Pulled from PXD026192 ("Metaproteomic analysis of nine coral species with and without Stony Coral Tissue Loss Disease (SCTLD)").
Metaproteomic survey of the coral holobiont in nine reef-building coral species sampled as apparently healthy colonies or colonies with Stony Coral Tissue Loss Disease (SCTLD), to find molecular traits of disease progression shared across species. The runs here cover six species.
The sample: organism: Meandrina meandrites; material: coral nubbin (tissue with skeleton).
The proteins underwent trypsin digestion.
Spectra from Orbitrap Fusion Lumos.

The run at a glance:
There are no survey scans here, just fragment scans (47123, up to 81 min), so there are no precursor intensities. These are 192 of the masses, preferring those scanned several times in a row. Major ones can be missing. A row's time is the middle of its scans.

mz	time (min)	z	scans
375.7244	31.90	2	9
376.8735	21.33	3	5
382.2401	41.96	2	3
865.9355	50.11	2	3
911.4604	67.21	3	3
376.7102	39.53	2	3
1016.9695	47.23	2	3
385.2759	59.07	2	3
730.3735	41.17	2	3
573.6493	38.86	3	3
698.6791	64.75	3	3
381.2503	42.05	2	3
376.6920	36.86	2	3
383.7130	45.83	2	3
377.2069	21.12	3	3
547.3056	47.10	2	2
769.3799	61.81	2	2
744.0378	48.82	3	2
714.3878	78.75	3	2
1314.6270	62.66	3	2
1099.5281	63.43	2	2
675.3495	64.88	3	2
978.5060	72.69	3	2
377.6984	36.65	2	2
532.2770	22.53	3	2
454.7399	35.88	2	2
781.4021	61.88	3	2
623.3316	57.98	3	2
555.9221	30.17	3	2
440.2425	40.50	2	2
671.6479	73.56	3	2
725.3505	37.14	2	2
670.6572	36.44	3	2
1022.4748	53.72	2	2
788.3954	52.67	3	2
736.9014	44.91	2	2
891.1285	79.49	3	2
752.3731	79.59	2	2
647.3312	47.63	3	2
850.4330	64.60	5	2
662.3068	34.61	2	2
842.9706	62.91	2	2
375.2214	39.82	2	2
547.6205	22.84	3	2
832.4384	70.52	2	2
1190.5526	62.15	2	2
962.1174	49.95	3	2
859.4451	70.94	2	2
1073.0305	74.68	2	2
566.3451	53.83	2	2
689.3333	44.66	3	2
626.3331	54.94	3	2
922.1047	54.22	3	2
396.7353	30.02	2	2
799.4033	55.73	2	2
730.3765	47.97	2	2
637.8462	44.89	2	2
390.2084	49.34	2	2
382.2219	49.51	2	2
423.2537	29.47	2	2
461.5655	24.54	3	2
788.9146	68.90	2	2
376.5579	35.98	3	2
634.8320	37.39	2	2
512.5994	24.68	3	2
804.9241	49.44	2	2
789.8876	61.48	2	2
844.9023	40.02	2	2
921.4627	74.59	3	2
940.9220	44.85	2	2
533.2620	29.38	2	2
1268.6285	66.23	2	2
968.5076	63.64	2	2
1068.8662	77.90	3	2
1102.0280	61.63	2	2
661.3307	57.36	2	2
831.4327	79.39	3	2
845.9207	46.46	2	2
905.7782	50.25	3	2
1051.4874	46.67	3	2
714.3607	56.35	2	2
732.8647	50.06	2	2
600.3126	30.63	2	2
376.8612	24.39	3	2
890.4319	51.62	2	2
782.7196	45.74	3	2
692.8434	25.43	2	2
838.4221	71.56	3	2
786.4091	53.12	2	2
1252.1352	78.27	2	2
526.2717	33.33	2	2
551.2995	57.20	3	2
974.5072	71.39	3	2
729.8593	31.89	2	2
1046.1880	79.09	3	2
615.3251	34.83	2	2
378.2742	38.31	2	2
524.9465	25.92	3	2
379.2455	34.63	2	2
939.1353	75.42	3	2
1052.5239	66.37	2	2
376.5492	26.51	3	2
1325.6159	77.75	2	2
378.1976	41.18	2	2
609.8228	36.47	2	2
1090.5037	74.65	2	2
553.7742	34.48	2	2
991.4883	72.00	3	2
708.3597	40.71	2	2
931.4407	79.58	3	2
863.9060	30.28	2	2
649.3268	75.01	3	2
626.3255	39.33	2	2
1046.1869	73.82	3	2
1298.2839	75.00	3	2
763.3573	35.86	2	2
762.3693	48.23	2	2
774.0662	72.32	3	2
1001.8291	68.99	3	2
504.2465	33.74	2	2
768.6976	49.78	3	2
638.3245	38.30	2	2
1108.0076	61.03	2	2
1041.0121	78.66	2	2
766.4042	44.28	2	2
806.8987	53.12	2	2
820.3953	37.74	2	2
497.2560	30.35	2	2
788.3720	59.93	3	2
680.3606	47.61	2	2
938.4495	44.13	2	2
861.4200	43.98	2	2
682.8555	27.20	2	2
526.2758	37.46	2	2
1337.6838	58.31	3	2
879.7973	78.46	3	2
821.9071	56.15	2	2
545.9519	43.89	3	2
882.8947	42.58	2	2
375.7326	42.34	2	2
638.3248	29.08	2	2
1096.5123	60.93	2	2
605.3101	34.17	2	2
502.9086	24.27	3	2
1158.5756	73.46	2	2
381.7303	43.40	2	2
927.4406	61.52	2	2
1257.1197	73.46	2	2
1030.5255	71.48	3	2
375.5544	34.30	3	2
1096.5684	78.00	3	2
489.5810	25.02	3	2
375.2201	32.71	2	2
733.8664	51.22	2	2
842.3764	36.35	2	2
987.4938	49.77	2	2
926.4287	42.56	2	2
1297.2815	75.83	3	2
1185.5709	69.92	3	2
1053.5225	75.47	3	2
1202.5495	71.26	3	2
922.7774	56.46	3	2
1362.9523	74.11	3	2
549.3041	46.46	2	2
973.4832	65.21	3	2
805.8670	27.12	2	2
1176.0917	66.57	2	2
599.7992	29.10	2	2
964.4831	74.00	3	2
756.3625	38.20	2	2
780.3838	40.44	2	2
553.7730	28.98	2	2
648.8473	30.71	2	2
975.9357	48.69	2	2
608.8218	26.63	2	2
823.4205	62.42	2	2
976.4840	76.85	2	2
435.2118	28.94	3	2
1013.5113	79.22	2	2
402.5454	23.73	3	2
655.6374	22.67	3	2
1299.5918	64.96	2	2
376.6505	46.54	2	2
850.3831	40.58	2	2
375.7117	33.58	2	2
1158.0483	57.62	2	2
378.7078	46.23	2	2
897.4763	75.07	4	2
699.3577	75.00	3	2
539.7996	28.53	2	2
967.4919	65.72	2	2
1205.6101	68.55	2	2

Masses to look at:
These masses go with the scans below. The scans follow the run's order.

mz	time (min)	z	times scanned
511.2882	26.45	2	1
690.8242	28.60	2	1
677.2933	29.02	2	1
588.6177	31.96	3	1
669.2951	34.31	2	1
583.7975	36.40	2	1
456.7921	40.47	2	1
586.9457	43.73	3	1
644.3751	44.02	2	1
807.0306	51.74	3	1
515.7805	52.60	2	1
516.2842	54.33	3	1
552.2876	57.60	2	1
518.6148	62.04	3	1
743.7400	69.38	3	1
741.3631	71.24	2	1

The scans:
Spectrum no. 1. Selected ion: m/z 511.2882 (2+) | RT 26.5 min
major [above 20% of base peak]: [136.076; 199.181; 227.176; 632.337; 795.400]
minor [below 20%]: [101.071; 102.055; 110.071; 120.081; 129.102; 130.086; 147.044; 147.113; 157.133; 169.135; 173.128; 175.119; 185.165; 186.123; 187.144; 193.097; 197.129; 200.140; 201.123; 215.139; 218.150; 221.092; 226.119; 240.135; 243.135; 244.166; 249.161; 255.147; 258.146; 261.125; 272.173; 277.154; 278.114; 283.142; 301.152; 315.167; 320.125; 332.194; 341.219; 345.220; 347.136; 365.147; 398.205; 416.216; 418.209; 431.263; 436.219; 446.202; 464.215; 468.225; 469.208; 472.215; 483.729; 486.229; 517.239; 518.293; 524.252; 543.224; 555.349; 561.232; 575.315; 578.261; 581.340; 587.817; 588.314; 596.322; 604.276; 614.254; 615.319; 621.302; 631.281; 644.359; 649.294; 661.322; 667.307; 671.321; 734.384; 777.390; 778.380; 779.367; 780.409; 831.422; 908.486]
Best hit: IIYGGSVNAK (confidence 0.99)
Peak labels:
- y1, 147.113
- y2, 218.150
- y3, 332.194
- y4, 431.263
- y5, 518.293
- y6, 575.315
- y7, 632.337
- y8, 795.400
- y8^2, 398.205
- y9, 908.486
- b2, 227.176
- y1-H2O, 129.102
- y1-NH3, 130.086
- y2-H2O, 200.140
- y2-NH3, 201.123
- y3-NH3, 315.167
- y8-H2O, 777.390
- y8-NH3, 778.380
- a2, 199.181
- YG-CO internal, 193.097
- YG internal, 221.092
- IY-CO internal, 249.161
- IY internal, 277.154
- YGG internal, 278.114
- SVN-H2O internal, 283.142
- SVN internal, 301.152
- YGGS internal, 365.147
- Y immonium, 136.076

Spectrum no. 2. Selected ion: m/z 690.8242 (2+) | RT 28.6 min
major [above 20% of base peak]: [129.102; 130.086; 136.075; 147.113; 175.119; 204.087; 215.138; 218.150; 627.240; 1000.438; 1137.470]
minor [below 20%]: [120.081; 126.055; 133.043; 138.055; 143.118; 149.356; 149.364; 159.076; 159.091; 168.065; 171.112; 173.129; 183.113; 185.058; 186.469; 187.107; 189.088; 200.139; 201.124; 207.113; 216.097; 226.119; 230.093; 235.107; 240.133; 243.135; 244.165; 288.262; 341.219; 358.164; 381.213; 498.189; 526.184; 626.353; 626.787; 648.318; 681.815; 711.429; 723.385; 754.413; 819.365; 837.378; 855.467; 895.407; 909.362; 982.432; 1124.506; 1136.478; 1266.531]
Best hit: DSEGHTPLYYAK (confidence 0.99)
Peak labels:
- y1, 147.113
- y2, 218.150
- y3, 381.213
- y6, 754.413
- y7, 855.467
- b5, 526.184
- b6, 627.240
- b8, 837.378
- b9, 1000.438
- y1-H2O, 129.102
- y1-NH3, 130.086
- y2-H2O, 200.139
- y2-NH3, 201.124
- b2-H2O, 185.058
- b8-H2O, 819.365
- b9-H2O, 982.432
- parent-H2O^2, 681.815
- Y immonium, 136.075

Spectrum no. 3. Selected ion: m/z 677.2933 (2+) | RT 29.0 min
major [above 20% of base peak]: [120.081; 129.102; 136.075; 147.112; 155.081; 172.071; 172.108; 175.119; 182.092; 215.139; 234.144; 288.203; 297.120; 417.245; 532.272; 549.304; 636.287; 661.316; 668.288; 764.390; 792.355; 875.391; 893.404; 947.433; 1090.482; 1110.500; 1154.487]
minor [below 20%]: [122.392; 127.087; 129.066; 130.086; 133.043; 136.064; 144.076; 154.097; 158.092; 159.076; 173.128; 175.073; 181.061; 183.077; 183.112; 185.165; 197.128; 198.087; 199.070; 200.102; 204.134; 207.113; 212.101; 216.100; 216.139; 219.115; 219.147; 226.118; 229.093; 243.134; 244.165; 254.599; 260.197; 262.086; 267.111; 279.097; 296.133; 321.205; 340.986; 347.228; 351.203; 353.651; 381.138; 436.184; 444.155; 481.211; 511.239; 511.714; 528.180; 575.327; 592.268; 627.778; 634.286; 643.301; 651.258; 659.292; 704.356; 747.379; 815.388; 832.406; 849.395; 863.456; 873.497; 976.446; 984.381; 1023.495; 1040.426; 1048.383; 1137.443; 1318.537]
Best hit: QANM[Oxidation]TMEDELR (confidence 0.99)
Peak labels:
- y1, 175.119
- y2, 288.203
- y3, 417.245
- y4, 532.272
- y5, 661.316
- y6, 792.355
- y7, 893.404
- y9, 1154.487
- b2, 200.102
- y1-NH3, 158.092
- y5-H2O, 643.301
- y7-H2O, 875.391
- y8-CH4SO, 976.446
- y8-H2O^2, 511.714
- y9-CH4SO, 1090.482
- b2-H2O, 182.092
- b2-NH3, 183.077
- b3-H2O, 296.133
- b3-NH3, 297.120
- b4-NH3, 444.155
- a2, 172.108
- parent-H2O^2, 668.288

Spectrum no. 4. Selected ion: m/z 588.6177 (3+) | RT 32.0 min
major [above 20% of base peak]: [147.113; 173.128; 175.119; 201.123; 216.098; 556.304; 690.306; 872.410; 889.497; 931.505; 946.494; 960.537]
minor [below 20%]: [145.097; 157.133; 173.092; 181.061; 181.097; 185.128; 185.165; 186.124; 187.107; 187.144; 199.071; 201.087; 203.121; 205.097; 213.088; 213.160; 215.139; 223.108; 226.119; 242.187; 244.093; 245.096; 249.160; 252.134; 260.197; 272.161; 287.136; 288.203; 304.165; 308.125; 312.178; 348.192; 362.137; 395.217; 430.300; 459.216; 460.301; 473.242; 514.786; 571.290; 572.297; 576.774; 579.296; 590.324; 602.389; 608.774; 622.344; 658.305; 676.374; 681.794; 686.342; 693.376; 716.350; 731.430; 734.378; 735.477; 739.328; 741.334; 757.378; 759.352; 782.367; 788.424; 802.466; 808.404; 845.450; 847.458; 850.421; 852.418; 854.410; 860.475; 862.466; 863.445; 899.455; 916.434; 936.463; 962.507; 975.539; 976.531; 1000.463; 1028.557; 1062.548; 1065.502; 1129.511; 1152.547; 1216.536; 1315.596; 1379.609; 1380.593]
Best hit: TVAIYSEQDANLM[Oxidation]HR (confidence 0.99)
Peak labels:
- y1, 175.119
- y2, 312.178
- y3, 459.216
- y4, 572.297
- y5, 686.342
- y6, 757.378
- y7, 872.410
- y8, 1000.463
- y9, 1129.511
- y10, 1216.536
- y10^2, 608.774
- y11, 1379.609
- y11^2, 690.306
- y13^2, 782.367
- b2, 201.123
- b3, 272.161
- y3-CH4SO, 395.217
- y5-CH4SO, 622.344
- y6-CH4SO, 693.376
- y7-CH4SO, 808.404
- y8-CH4SO, 936.463
- y10-CH4SO, 1152.547
- y10-CH4SO^2, 576.774
- y11-CH4SO^2, 658.305
- y11-NH3^2, 681.794
- a2, 173.128
- AIY internal, 348.192

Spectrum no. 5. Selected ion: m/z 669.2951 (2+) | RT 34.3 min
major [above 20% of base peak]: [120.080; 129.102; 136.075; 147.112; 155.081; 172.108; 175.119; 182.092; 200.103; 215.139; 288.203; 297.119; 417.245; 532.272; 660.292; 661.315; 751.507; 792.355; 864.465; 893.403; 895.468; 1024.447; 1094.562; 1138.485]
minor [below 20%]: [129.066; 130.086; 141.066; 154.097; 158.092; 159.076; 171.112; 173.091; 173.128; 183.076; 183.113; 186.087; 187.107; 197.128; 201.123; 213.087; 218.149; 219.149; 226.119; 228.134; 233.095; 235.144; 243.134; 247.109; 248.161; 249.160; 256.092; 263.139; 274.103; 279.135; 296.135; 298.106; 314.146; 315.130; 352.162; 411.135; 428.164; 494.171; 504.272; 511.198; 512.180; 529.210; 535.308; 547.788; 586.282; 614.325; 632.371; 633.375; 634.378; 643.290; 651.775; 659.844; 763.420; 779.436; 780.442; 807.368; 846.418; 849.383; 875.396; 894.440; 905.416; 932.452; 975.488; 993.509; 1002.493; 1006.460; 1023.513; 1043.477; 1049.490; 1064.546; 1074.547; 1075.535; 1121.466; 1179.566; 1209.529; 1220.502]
Compared with scan 3, this peptide measures about 16.00 Da lighter. The peaks in common include scan 3's b2, y1, y2, y3, y4, y5, y6 and y7. Shifted by that mass: that scan's y9 to 1138.485.
Best hit: QANMTMEDELR (confidence 0.99)
Peak labels:
- y1, 175.119
- y2, 288.203
- y3, 417.245
- y4, 532.272
- y5, 661.315
- y6, 792.355
- y7, 893.403
- y8, 1024.447
- y9, 1138.485
- y10, 1209.529
- b2, 200.103
- b3, 314.146
- y1-NH3, 158.092
- y7-H2O, 875.396
- y9-NH3, 1121.466
- b2-H2O, 182.092
- b2-NH3, 183.076
- b3-H2O, 296.135
- b3-NH3, 297.119
- b4-NH3, 428.164
- b5-NH3, 529.210
- a2, 172.108
- parent-H2O^2, 660.292
- AN internal, 186.087
- EL-CO internal, 215.139
- MT internal, 233.095
- EL internal, 243.134

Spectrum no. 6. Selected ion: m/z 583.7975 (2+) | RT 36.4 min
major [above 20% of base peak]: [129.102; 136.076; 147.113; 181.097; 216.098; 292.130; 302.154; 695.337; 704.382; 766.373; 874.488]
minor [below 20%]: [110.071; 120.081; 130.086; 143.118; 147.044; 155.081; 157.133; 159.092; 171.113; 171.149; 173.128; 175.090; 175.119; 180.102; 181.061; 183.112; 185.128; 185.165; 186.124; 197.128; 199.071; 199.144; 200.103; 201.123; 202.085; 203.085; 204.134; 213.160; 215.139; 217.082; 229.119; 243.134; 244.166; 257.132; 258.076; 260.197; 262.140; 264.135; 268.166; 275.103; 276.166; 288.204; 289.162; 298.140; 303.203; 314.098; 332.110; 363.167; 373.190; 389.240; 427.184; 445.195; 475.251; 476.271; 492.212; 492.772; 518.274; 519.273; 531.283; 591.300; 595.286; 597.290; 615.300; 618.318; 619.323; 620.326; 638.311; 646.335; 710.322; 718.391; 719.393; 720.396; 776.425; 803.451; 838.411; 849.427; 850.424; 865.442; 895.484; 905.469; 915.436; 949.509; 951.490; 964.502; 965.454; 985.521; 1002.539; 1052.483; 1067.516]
Best hit: SQIKDWFDK (confidence 0.90)
Peak labels:
- y1, 147.113
- y2, 262.140
- y4, 595.286
- y5, 710.322
- y6, 838.411
- y7, 951.490
- b2, 216.098
- y1-H2O, 129.102
- y1-NH3, 130.086
- b2-NH3, 199.071
- F immonium, 120.081
- W immonium, 159.092

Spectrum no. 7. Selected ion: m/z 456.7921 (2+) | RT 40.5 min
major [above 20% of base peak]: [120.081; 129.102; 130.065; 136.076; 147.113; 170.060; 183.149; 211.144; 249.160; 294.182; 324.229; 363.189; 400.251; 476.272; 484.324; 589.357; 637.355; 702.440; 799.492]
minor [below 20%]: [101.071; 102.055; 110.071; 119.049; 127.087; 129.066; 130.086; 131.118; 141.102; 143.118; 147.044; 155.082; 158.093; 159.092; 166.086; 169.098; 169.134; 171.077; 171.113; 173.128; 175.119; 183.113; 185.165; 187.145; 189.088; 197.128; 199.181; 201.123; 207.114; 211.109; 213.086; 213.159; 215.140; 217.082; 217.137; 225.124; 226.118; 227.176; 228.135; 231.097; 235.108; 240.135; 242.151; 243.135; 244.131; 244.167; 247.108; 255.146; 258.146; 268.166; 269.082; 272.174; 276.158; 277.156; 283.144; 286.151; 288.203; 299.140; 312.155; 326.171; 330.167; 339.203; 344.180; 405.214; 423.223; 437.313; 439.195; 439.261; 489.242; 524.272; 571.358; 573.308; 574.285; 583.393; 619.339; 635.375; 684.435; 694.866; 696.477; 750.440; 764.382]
Best hit: LPLIISEK (confidence 0.35); or LPLLISEK (confidence 0.35); or IPLLSLEK (confidence 0.30)
Peak labels (best match):
- y1, 147.113
- y2, 276.158
- y3, 363.189
- y4, 476.272
- y5, 589.357
- y6, 702.440
- y7, 799.492
- y7^2, 400.251
- b2, 211.144
- b3, 324.229
- b4, 437.313
- y1-H2O, 129.102
- y1-NH3, 130.086
- y2-H2O, 258.146
- y6-H2O, 684.435
- a2, 183.149
- ISE-H2O internal, 312.155
- ISE internal, 330.167
- E immonium, 102.055

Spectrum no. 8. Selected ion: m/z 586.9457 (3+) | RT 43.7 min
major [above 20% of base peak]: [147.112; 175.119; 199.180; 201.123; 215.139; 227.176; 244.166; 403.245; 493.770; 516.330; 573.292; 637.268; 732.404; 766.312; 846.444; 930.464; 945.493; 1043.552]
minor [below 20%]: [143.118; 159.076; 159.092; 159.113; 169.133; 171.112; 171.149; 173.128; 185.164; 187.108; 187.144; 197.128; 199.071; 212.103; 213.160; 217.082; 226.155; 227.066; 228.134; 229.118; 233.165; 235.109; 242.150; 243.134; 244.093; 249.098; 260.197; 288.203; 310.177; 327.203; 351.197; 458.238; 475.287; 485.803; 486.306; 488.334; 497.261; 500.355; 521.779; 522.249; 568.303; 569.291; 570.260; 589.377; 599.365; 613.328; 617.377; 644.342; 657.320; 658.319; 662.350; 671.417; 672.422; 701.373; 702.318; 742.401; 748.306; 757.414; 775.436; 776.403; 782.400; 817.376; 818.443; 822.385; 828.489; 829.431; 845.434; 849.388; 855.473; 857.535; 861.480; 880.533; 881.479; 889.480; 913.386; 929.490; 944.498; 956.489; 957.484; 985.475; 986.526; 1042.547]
Best hit: RVFITDNFEDMM[Oxidation]PK (confidence 0.60); or RVFITDNFEDM[Oxidation]MPK (confidence 0.40)
Positional isomers that this scan does not fully resolve.
Peak labels (best match):
- y1, 147.112
- y2, 244.166
- y5, 637.268
- y6, 766.312
- y7, 913.386
- b3, 403.245
- b4, 516.330
- b5, 617.377
- b6, 732.404
- b7, 846.444
- b8^2, 497.261
- y2-H2O, 226.155
- y3-CH4SO, 327.203
- y6-H2O, 748.306
- b5-H2O, 599.365
- a4, 488.334
- a5, 589.377

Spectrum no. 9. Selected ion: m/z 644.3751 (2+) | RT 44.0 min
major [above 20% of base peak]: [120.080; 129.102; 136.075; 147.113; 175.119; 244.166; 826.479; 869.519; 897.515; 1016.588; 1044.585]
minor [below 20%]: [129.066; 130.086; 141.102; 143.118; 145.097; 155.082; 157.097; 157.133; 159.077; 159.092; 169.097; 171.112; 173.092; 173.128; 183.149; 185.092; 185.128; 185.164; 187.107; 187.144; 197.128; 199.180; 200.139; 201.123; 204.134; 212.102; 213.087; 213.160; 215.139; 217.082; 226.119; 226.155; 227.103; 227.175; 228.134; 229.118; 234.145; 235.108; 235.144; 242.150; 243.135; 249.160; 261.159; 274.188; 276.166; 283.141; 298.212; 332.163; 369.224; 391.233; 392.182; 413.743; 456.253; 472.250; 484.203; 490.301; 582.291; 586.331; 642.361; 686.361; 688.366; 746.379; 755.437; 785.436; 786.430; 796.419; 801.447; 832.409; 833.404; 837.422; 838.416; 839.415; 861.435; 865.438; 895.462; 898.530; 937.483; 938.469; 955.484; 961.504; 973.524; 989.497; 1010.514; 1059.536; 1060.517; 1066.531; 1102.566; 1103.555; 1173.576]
Best hit: SRVEGLLAAFPK (confidence 0.98)
Peak labels:
- y1, 147.113
- y2, 244.166
- y3, 391.233
- b4, 472.250
- b6, 642.361
- b7, 755.437
- b8, 826.479
- b8^2, 413.743
- b9, 897.515
- b10, 1044.585
- y1-H2O, 129.102
- y1-NH3, 130.086
- y2-H2O, 226.155
- a9, 869.519
- a10, 1016.588
- LLA internal, 298.212
- F immonium, 120.080

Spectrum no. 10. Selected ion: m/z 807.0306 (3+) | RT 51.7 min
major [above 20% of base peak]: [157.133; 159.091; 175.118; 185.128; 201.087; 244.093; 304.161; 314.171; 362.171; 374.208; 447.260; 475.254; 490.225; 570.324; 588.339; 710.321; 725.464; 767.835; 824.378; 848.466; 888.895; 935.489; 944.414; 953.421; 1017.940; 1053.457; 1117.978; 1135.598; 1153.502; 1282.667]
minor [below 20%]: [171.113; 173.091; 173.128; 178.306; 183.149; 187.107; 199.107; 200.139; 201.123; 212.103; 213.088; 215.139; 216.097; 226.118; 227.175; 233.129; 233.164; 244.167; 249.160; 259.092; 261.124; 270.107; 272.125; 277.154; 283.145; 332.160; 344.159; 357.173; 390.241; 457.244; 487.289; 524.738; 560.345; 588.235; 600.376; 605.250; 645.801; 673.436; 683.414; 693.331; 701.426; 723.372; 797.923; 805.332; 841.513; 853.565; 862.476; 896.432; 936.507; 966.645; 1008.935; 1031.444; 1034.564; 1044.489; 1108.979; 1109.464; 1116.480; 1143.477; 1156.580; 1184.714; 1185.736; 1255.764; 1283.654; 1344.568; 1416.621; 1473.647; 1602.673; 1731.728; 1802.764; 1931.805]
Best hit: LAEAEEELDELESRAEDADER (confidence 0.99)
Peak labels:
- y1, 175.118
- y2, 304.161
- y4, 490.225
- y5, 605.250
- y7, 805.332
- y9^2, 524.738
- y11^2, 645.801
- y12^2, 710.321
- y13^2, 767.835
- y14^2, 824.378
- y15^2, 888.895
- y16^2, 953.421
- y17^2, 1017.940
- y18^2, 1053.457
- y19^2, 1117.978
- y20^2, 1153.502
- b2, 185.128
- b3, 314.171
- y8-NH3, 944.414
- y9-NH3, 1031.444
- y17-H2O^2, 1008.935
- y19-H2O^2, 1108.979
- y19-NH3^2, 1109.464
- a2, 157.133
- AE-CO internal, 173.091
- AE internal, 201.087
- EE internal, 259.092
- AEA internal, 272.125

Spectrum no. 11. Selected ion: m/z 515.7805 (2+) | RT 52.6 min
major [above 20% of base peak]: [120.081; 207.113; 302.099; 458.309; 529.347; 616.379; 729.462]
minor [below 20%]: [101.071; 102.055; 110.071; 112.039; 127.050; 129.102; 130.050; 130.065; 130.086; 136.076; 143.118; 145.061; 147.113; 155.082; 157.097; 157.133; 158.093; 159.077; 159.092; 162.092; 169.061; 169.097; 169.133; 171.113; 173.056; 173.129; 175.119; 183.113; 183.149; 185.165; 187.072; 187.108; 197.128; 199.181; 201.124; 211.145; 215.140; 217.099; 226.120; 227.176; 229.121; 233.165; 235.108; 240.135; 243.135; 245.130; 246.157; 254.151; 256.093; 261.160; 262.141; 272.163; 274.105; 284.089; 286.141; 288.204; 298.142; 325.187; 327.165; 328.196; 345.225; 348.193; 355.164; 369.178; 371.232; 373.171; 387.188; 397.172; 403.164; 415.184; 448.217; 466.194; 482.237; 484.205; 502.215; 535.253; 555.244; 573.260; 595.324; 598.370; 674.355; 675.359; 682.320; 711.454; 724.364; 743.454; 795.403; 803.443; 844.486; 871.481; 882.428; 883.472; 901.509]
Best hit: [Acetyl]-SGDLSALVAR (confidence 0.99)
Peak labels:
- y1, 175.119
- y2, 246.157
- y3, 345.225
- y4, 458.309
- y5, 529.347
- y6, 616.379
- y7, 729.462
- y8, 844.486
- y9, 901.509
- b1, 130.050
- b2, 187.072
- b3, 302.099
- b4, 415.184
- b5, 502.215
- y1-NH3, 158.093
- y3-NH3, 328.196
- y6-H2O, 598.370
- y7-H2O, 711.454
- b2-H2O, 169.061
- b3-H2O, 284.089
- b4-H2O, 397.172
- b5-H2O, 484.205
- b6-H2O, 555.244
- a1, 102.055
- a2, 159.077
- a3, 274.105
- a4, 387.188
- VA-CO internal, 143.118
- GD-CO internal, 145.061
- VA internal, 171.113
- GD internal, 173.056
- LS-CO internal, 173.129
- LS-H2O internal, 183.113
- LS internal, 201.124
- DL internal, 229.121
- LSA-H2O internal, 254.151
- LSA internal, 272.163
- GDL internal, 286.141
- SALV internal, 371.232
- GDLS internal, 373.171

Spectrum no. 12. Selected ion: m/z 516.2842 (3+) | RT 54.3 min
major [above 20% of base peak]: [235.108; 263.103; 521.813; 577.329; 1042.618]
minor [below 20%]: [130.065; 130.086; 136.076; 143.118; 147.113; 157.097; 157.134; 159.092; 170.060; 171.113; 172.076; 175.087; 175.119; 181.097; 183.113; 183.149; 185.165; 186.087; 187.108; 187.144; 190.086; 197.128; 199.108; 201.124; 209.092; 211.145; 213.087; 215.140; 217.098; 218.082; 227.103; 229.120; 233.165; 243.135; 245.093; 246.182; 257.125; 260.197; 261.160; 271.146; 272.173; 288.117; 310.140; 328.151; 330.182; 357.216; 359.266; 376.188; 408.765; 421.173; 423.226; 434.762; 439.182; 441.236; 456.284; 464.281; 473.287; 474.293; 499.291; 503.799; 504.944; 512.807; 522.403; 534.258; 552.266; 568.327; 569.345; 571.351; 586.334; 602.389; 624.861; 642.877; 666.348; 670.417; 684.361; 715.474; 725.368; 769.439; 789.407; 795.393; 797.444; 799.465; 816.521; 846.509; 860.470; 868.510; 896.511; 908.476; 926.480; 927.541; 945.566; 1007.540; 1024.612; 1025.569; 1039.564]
Best hit: no peptide assigned

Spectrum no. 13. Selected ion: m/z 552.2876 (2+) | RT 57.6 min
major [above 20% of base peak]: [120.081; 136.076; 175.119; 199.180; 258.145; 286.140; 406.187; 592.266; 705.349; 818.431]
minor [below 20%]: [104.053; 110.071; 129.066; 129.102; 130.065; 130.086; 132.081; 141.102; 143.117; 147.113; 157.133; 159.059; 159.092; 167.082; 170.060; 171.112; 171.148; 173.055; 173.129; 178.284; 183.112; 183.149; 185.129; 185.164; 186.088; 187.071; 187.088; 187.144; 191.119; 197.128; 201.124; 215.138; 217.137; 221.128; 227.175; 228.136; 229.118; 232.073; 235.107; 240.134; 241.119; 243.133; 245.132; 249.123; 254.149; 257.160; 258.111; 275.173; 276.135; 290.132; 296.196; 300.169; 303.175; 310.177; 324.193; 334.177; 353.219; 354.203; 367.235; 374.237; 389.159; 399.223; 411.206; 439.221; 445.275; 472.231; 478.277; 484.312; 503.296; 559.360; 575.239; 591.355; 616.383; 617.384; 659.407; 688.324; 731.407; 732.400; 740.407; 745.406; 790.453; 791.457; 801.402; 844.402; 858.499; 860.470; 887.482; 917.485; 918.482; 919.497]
Best hit: DGLLLWCQR (confidence 0.99)
Peak labels:
- y1, 175.119
- y2, 303.175
- y3, 406.187
- y4, 592.266
- y5, 705.349
- y6, 818.431
- b2, 173.055
- b3, 286.140
- b4, 399.223
- b7, 801.402
- y3-NH3, 389.159
- y4-NH3, 575.239
- y5-NH3, 688.324
- a3, 258.145
- GL-CO internal, 143.117
- GL internal, 171.112
- LL-CO internal, 199.180
- LL internal, 227.175
- CQ internal, 232.073
- LW internal, 300.169
- W immonium, 159.092

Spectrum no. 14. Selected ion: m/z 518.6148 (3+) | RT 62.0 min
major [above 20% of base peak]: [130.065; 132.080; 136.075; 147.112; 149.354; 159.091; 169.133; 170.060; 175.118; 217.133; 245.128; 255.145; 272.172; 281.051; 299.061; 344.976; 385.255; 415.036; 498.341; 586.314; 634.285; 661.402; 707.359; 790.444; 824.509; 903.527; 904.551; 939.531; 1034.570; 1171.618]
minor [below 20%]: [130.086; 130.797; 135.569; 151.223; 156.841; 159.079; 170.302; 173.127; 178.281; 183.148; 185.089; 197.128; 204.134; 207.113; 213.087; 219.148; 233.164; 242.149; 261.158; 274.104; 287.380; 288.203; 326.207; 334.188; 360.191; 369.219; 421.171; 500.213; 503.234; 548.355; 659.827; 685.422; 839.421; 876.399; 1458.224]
Best hit: WPVHMLEYILPR (confidence 0.99)
Peak labels:
- y1, 175.118
- y2, 272.172
- y3, 385.255
- y4, 498.341
- y5, 661.402
- y6, 790.444
- y7, 903.527
- y8, 1034.570
- y9, 1171.618
- y9^2, 586.314
- y2-NH3, 255.145
- PV-CO internal, 169.133
- PV internal, 197.128
- PVH internal, 334.188
- Y immonium, 136.075
- W immonium, 159.091

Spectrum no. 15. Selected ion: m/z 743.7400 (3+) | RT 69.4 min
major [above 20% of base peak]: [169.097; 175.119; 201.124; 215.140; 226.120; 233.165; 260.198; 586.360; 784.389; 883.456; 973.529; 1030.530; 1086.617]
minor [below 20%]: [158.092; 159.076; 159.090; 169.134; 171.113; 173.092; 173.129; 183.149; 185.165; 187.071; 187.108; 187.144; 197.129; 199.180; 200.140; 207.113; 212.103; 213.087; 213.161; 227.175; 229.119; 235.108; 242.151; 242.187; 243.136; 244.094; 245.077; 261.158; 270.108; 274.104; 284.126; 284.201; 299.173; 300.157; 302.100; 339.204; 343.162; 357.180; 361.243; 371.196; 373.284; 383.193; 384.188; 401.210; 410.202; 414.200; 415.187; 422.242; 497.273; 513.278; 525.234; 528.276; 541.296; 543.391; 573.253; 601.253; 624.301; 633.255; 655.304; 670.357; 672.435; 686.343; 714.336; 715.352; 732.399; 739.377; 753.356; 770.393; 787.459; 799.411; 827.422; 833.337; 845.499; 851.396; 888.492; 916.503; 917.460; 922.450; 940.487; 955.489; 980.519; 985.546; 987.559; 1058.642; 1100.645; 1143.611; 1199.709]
Best hit: LEQGIQDVFILGEDEGLILK (confidence 0.99)
Peak labels:
- y2, 260.198
- y3, 373.284
- y3^2, 187.144
- y5, 543.391
- y6, 672.435
- y7, 787.459
- y8, 916.503
- y9, 973.529
- y10, 1086.617
- y11, 1199.709
- b2, 243.136
- b3, 371.196
- b5, 541.296
- b7, 784.389
- b8, 883.456
- b9, 1030.530
- b10, 1143.611
- y2-H2O, 242.187
- y18-NH3^2, 985.546
- b4-H2O, 410.202
- a2, 215.140
- ILG internal, 284.201
- QGI internal, 299.173
- LGE internal, 300.157
- GED internal, 302.100
- QDV internal, 343.162
- IQD internal, 357.180
- GIQD internal, 414.200
- LGED internal, 415.187

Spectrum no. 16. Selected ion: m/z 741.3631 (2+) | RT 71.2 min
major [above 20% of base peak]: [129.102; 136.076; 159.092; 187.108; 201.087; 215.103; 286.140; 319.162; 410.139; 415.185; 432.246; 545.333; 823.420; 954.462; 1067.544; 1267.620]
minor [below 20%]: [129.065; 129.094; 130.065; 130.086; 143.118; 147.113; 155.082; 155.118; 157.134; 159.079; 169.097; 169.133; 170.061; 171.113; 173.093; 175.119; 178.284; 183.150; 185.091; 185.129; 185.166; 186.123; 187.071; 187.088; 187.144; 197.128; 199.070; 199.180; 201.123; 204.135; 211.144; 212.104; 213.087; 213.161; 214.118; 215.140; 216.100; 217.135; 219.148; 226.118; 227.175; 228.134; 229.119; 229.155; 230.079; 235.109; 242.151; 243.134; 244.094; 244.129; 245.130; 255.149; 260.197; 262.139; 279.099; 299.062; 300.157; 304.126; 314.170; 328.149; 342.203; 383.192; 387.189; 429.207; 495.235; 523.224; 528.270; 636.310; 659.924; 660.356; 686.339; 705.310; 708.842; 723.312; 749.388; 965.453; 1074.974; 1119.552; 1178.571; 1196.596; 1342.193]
Best hit: DVAEIMYDILGDK (confidence 0.99)
Peak labels:
- y1, 147.113
- y2, 262.139
- y3, 319.162
- y4, 432.246
- y5, 545.333
- y6, 660.356
- y7, 823.420
- y8, 954.462
- y9, 1067.544
- y10, 1196.596
- y11, 1267.620
- b2, 215.103
- b3, 286.140
- b4, 415.185
- b5, 528.270
- y1-H2O, 129.102
- y1-NH3, 130.086
- y2-H2O, 244.129
- y10-H2O, 1178.571
- a2, 187.108
- a4, 387.189
- VA-CO internal, 143.118
- VA internal, 171.113
- AE-CO internal, 173.093
- IL-CO internal, 199.180
- AE internal, 201.087
- DI-CO internal, 201.123
- EI-CO internal, 215.140
- IM-CO internal, 217.135
- IL internal, 227.175
- DI internal, 229.119
- EI internal, 243.134
- IM internal, 245.130
- YD internal, 279.099
- VAE internal, 300.157
- AEI internal, 314.170
- DIL internal, 342.203
- MYD internal, 410.139
- IMYD internal, 523.224
- Y immonium, 136.076

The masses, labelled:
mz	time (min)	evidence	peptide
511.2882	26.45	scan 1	IIYGGSVNAK
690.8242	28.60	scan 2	DSEGHTPLYYAK
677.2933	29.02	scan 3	QANM[Oxidation]TMEDELR
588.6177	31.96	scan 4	TVAIYSEQDANLM[Oxidation]HR
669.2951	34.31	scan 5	QANMTMEDELR
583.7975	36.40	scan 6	SQIKDWFDK
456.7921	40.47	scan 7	LPLIISEK (only a guess)
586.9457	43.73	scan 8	RVFITDNFEDMM[Oxidation]PK (site uncertain)
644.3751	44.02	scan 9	SRVEGLLAAFPK
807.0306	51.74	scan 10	LAEAEEELDELESRAEDADER
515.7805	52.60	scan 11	[Acetyl]-SGDLSALVAR
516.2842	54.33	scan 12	unassigned
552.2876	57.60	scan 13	DGLLLWCQR
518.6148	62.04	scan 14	WPVHMLEYILPR
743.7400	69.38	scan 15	LEQGIQDVFILGEDEGLILK
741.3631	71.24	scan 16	DVAEIMYDILGDK